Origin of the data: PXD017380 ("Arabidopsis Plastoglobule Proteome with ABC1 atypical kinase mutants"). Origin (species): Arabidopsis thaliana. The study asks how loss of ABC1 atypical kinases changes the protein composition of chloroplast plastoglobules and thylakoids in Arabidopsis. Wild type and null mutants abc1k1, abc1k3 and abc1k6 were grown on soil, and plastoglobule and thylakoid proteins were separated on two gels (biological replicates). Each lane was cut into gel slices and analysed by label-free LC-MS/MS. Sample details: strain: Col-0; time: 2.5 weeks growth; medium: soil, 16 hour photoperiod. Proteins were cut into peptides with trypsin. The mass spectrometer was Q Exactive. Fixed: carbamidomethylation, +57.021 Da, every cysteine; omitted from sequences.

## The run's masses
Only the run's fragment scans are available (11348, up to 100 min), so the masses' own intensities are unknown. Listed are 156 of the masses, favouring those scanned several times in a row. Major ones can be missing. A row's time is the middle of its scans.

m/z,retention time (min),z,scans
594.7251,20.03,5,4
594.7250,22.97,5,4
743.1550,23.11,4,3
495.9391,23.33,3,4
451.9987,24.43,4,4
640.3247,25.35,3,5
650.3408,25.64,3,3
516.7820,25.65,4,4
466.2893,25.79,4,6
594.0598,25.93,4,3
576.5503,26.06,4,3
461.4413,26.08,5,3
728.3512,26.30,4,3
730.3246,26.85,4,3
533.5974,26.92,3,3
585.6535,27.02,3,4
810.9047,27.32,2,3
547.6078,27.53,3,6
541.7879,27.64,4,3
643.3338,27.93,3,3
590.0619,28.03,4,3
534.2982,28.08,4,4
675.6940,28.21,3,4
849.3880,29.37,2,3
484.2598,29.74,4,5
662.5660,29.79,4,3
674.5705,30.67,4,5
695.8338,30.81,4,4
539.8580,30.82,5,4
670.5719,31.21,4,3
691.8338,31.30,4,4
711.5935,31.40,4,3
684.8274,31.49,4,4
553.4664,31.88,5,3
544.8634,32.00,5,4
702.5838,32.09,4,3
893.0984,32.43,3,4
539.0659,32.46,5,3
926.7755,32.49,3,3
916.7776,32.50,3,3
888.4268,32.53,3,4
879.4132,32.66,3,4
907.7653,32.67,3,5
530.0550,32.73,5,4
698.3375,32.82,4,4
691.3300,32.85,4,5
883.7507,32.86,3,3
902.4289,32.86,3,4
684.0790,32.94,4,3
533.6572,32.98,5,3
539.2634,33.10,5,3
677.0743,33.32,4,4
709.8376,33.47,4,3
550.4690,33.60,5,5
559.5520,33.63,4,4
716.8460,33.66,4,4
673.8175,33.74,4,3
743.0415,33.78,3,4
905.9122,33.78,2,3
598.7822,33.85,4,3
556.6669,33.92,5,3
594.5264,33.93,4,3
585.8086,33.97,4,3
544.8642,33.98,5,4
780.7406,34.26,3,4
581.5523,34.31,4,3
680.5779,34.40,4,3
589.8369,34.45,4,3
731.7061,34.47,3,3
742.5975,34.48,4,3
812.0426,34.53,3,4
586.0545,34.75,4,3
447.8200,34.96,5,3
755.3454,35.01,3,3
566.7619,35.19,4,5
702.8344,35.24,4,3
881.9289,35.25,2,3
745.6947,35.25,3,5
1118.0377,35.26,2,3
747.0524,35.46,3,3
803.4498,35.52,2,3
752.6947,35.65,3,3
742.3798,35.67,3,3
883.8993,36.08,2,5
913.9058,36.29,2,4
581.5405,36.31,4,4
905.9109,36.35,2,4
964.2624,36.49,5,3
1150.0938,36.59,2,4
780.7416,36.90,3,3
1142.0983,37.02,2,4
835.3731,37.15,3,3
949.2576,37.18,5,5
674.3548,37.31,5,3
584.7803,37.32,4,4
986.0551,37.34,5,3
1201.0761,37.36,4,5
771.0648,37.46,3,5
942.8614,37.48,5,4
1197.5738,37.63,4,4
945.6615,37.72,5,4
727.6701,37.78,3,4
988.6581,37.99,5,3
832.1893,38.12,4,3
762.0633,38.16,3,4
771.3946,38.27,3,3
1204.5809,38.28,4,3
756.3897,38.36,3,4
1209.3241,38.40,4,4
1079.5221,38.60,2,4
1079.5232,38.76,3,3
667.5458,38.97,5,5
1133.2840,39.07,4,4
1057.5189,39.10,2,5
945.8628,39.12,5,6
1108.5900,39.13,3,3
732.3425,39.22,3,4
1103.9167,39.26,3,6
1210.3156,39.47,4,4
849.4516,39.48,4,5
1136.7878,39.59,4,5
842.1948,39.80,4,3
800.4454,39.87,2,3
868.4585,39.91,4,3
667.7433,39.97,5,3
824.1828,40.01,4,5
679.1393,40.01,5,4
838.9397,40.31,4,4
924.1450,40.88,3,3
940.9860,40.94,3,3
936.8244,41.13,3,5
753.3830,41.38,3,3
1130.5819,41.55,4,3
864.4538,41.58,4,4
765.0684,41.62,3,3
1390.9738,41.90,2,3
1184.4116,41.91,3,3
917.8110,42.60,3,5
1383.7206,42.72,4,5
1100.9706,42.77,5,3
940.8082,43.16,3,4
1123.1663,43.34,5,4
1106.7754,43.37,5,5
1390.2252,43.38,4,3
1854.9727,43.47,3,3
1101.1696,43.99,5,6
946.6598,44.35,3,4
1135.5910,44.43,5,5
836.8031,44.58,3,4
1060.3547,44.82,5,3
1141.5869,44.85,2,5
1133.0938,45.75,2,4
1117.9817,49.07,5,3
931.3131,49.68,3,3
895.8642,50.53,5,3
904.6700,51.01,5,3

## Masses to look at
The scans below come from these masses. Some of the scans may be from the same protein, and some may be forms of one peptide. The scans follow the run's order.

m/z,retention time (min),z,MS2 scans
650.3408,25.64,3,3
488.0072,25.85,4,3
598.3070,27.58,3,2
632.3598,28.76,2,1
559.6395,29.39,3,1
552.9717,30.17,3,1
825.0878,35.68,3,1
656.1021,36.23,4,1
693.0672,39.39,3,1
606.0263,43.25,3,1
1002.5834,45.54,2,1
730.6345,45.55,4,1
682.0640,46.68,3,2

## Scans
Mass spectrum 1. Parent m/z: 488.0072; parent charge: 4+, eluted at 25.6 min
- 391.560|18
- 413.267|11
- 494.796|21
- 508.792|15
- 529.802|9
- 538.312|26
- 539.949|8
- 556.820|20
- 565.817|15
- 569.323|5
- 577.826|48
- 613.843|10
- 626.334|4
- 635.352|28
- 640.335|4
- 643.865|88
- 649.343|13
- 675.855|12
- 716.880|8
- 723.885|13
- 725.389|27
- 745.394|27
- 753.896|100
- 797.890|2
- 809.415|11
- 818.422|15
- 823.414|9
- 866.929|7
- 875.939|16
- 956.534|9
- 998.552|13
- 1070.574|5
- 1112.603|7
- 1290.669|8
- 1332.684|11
Rank 1: VVDEGYNPSYGARPLRR - high, 99%
From: Chaperone protein ClpC1, chloroplastic (CLPC1, Q9FI56)
Marked peaks: 391.560 = y10^3 | 413.267 = y7^2 | 494.796 = y8^2 | 529.802 = y9-17^2 | 538.312 = y9^2 | 577.826 = y10-18^2 | 635.352 = y11-17^2 | 643.865 = y11^2 | 716.880 = y12-17^2 | 725.389 = y12^2 | 745.394 = y13-17^2 | 753.896 = y13^2 | 809.415 = y14-18^2 | 818.422 = y14^2 | 866.929 = y15-18^2 | 875.939 = y15^2

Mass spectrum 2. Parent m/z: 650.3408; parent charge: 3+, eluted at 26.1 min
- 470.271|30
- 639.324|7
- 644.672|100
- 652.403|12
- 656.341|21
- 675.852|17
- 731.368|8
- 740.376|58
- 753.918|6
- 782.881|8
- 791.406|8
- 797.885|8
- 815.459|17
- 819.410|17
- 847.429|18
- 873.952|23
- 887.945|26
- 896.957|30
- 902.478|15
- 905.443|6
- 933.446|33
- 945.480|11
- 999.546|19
Rank 1: RVVDEGYNPSYGARPLR - high, 99%
From: Chaperone protein ClpC1, chloroplastic (CLPC1, Q9FI56)
Marked peaks: 470.271 = b4 | 644.672 = prec-17^3 | 656.341 = b6 | 675.852 = y12^2 | 731.368 = y13-18^2 | 740.376 = y13^2 | 782.881 = b14^2 | 791.406 = a7 | 797.885 = y14^2 | 815.459 = y7-17 | 819.410 = b7 | 847.429 = y15^2 | 887.945 = b16^2 | 896.957 = y16^2 | 902.478 = y8-17 | 933.446 = b8 | 999.546 = y9-17

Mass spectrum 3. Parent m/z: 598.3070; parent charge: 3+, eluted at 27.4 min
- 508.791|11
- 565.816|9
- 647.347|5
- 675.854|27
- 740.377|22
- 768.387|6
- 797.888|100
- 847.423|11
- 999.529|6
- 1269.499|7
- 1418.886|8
Relative to scan 1, the neutral mass is about 156.10 Da lighter. Shifted by that mass, divided by the ion's charge: that scan's y11^2 to 565.816 (y10^2 here), y12^2 to 647.347 (y11^2 here), y13^2 to 675.854 (y12^2 here), y14^2 to 740.377 (y13^2 here), y15^2 to 797.888 (y14^2 here).
Rank 1: VVDEGYNPSYGARPLR - fairly high, 90%
From: Chaperone protein ClpC1, chloroplastic (CLPC1, Q9FI56)
Marked peaks: 508.791 = y9^2 | 565.816 = y10^2 | 647.347 = y11^2 | 675.854 = y12^2 | 740.377 = y13^2 | 797.888 = y14^2 | 847.423 = y15^2 | 999.529 = y9-17

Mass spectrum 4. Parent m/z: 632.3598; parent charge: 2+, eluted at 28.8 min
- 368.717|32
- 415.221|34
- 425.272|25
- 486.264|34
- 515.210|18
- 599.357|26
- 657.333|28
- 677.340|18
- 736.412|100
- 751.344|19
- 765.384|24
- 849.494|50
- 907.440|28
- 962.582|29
Rank 1: SDVLIHIANGPK - high, 99%
From: Chaperone protein ClpB1 (CLPB1, P42730)
Marked peaks: 415.221 = b4 | 486.264 = y5 | 599.357 = y6 | 736.412 = y7 | 849.494 = b8 | 962.582 = y9

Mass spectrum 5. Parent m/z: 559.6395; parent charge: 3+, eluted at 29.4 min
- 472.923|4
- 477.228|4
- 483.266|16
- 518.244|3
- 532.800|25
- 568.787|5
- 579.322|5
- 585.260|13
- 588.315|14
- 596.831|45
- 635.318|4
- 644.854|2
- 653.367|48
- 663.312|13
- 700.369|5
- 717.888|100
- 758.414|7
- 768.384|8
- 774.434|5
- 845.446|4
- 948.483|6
Rank 1: EIELQVTERFKER - high, 99%
From: Chaperone protein ClpC1, chloroplastic (CLPC1, Q9FI56) (or a close relative)
Marked peaks: 483.266 = y7^2 | 532.800 = y8^2 | 579.322 = y4 | 588.315 = y9-17^2 | 596.831 = y9^2 | 644.854 = y10-17^2 | 653.367 = y10^2 | 717.888 = y11^2 | 774.434 = y12^2 | 948.483 = y7-17

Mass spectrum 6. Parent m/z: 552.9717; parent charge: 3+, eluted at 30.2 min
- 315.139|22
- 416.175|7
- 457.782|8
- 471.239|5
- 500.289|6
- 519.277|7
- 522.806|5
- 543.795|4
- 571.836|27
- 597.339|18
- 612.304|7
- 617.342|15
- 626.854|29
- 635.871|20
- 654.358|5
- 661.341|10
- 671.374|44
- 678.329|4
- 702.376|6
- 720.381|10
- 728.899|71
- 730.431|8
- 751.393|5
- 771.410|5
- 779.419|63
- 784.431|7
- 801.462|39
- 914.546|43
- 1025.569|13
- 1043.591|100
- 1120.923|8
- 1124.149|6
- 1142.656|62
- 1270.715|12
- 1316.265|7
Rank 1: VTDAQVEIAIRENAK - high, 99%
From: Protein TIC110, chloroplastic (TIC110, Q8LPR9)
Marked peaks: 457.782 = y8^2 | 571.836 = y10^2 | 617.342 = y5 | 626.854 = y11-18^2 | 635.871 = y11^2 | 654.358 = b12-18^2 | 671.374 = y12^2 | 720.381 = b13^2 | 728.899 = y13^2 | 730.431 = y6 | 779.419 = y14^2 | 784.431 = y7-17 | 801.462 = y7 | 914.546 = y8 | 1025.569 = y9-18 | 1043.591 = y9 | 1142.656 = y10 | 1270.715 = y11

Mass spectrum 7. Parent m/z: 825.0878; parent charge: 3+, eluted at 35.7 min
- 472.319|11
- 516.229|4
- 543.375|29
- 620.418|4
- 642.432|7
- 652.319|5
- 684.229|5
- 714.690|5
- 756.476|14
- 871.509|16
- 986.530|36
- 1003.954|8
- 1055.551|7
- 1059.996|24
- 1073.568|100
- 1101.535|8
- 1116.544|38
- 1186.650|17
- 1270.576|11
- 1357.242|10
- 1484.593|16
Rank 1: QKLQQCVTDGELSDDNVAALLR - fairly high, 90%
From: Protein TIC110, chloroplastic (TIC110, Q8LPR9)
Marked peaks: 472.319 = y4 | 516.229 = QQCV internal | 642.432 = y6 | 756.476 = y7 | 871.509 = y8 | 986.530 = y9 | 1055.551 = y10-18 | 1073.568 = y10 | 1101.535 = b9 | 1186.650 = y11 | 1270.576 = b11-17

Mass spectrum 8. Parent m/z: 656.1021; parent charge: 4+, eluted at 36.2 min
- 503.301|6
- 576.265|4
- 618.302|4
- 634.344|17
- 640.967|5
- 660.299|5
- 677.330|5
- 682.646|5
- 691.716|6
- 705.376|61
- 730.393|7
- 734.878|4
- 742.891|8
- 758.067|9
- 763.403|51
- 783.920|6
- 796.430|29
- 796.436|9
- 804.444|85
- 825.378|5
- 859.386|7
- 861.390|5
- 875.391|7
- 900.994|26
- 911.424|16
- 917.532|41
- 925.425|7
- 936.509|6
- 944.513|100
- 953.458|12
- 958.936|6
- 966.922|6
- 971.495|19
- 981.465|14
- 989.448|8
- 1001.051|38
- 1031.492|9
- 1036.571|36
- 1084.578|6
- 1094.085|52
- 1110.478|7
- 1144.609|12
Rank 1: AYVTDALSGGRLEENKLVAMSQLR - high, 99%
From: Protein TIC110, chloroplastic (TIC110, Q8LPR9)
Marked peaks: 503.301 = y4 | 634.344 = y5 | 705.376 = y6 | 763.403 = y21^3 | 796.430 = y22^3 | 804.444 = y7 | 900.994 = y16^2 | 917.532 = y8 | 944.513 = y17^2 | 1001.051 = y18^2 | 1036.571 = y19^2 | 1094.085 = y20^2 | 1144.609 = y21^2

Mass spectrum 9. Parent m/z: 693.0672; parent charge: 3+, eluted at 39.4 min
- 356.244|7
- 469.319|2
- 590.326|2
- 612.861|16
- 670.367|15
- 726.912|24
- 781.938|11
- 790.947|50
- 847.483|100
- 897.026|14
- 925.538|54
Rank 1: GGIGVIQIDEAALREGLPLR - fairly high, 90%
From: 5-methyltetrahydropteroyltriglutamate--homocysteine methyltransferase 1 (MS1, O50008) (or a close relative)
Marked peaks: 612.861 = y11^2 | 670.367 = y12^2 | 726.912 = y13^2 | 781.938 = y14-18^2 | 790.947 = y14^2 | 847.483 = y15^2 | 897.026 = y16^2 | 925.538 = y17^2

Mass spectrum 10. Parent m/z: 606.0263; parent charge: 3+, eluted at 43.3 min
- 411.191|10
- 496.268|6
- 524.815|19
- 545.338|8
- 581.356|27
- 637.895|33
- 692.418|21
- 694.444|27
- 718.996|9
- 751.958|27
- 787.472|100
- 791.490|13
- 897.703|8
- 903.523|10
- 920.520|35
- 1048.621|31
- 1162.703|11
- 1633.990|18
Rank 1: EIADILLKEVFERLK - high, 99%
From: Chaperone protein ClpC1, chloroplastic (CLPC1, Q9FI56)
Marked peaks: 411.191 = b4-18 | 524.815 = y8^2 | 545.338 = y4 | 581.356 = y9^2 | 637.895 = y10^2 | 692.418 = y5 | 694.444 = y11^2 | 751.958 = y12^2 | 787.472 = y13^2 | 791.490 = y6 | 920.520 = y7 | 1048.621 = y8

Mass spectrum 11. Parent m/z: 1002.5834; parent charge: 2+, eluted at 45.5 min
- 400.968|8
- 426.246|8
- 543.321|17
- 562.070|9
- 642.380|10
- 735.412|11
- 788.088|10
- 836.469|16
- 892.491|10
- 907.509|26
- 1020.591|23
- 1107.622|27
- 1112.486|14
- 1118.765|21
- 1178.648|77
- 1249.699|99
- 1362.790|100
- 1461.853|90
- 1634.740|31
Rank 1: LATSAVVLAASLATGYGLGLR - fairly high, 90%
From: Protein TIC110, chloroplastic (TIC110, Q8LPR9)
Marked peaks: 426.246 = b5-18 | 543.321 = b6 | 642.380 = b7 | 735.412 = y7 | 836.469 = y8 | 907.509 = y9 | 1020.591 = y10 | 1107.622 = y11 | 1178.648 = y12 | 1249.699 = y13 | 1362.790 = y14 | 1461.853 = y15

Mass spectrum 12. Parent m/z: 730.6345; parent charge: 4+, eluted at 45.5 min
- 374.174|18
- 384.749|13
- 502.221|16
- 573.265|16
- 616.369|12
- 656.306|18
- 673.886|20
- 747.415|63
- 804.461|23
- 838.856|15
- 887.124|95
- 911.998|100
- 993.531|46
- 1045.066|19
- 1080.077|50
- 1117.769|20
Rank 1: IFPEFQATYSELFDSLEKELSLKGK - fairly high, 90%
From: Allene oxide synthase, chloroplastic (CYP74A, Q96242)
Marked peaks: 374.174 = FPE internal | 616.369 = y11^2 | 673.886 = y12^2 | 747.415 = y13^2 | 887.124 = y23^3 | 911.998 = y16^2 | 993.531 = y17^2

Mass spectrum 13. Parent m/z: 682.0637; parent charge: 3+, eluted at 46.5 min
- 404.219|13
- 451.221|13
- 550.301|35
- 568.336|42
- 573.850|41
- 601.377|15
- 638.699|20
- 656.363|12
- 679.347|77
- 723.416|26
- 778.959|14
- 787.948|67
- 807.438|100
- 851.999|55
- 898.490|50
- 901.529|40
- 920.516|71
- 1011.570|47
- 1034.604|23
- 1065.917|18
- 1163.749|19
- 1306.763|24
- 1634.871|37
Rank 1: LEVKEIADILLKEVFER - high, 99%
From: Chaperone protein ClpC1, chloroplastic (CLPC1, Q9FI56)
Marked peaks: 404.219 = y6^2 | 451.221 = y3 | 550.301 = y4 | 573.850 = y9^2 | 679.347 = y5 | 723.416 = y12^2 | 787.948 = y13^2 | 807.438 = y6 | 851.999 = y14^2 | 898.490 = b8 | 901.529 = y15^2 | 920.516 = y7 | 1011.570 = b9

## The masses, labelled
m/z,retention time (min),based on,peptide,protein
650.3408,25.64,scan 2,RVVDEGYNPSYGARPLR,CLPC1
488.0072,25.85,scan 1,VVDEGYNPSYGARPLRR,CLPC1
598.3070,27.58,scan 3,VVDEGYNPSYGARPLR,CLPC1
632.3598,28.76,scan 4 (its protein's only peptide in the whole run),SDVLIHIANGPK,CLPB1 (rests on one peptide)
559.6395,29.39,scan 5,EIELQVTERFKER,CLPC1 (or a close relative)
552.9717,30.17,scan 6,VTDAQVEIAIRENAK,TIC110
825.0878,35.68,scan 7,QKLQQCVTDGELSDDNVAALLR,TIC110
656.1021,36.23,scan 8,AYVTDALSGGRLEENKLVAMSQLR,TIC110
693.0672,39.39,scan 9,GGIGVIQIDEAALREGLPLR,MS1 (or a close relative)
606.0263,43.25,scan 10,EIADILLKEVFERLK,CLPC1
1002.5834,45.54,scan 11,LATSAVVLAASLATGYGLGLR,TIC110
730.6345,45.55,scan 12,IFPEFQATYSELFDSLEKELSLKGK,CYP74A
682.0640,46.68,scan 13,LEVKEIADILLKEVFER,CLPC1

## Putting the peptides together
- Scans 1, 2, 3, 5, 10 and 13: 6 peptides of Chaperone protein ClpC1, chloroplastic (CLPC1, Q9FI56). These scans cover residues 820-838 and 841-870 of its 929 residues. 1 of the peptides could also come from a close relative.
- Scans 6, 7, 8 and 11: 4 peptides of Protein TIC110, chloroplastic (TIC110, Q8LPR9). These scans cover residues 93-113, 288-302, 429-452 and 521-542 of its 1016 residues.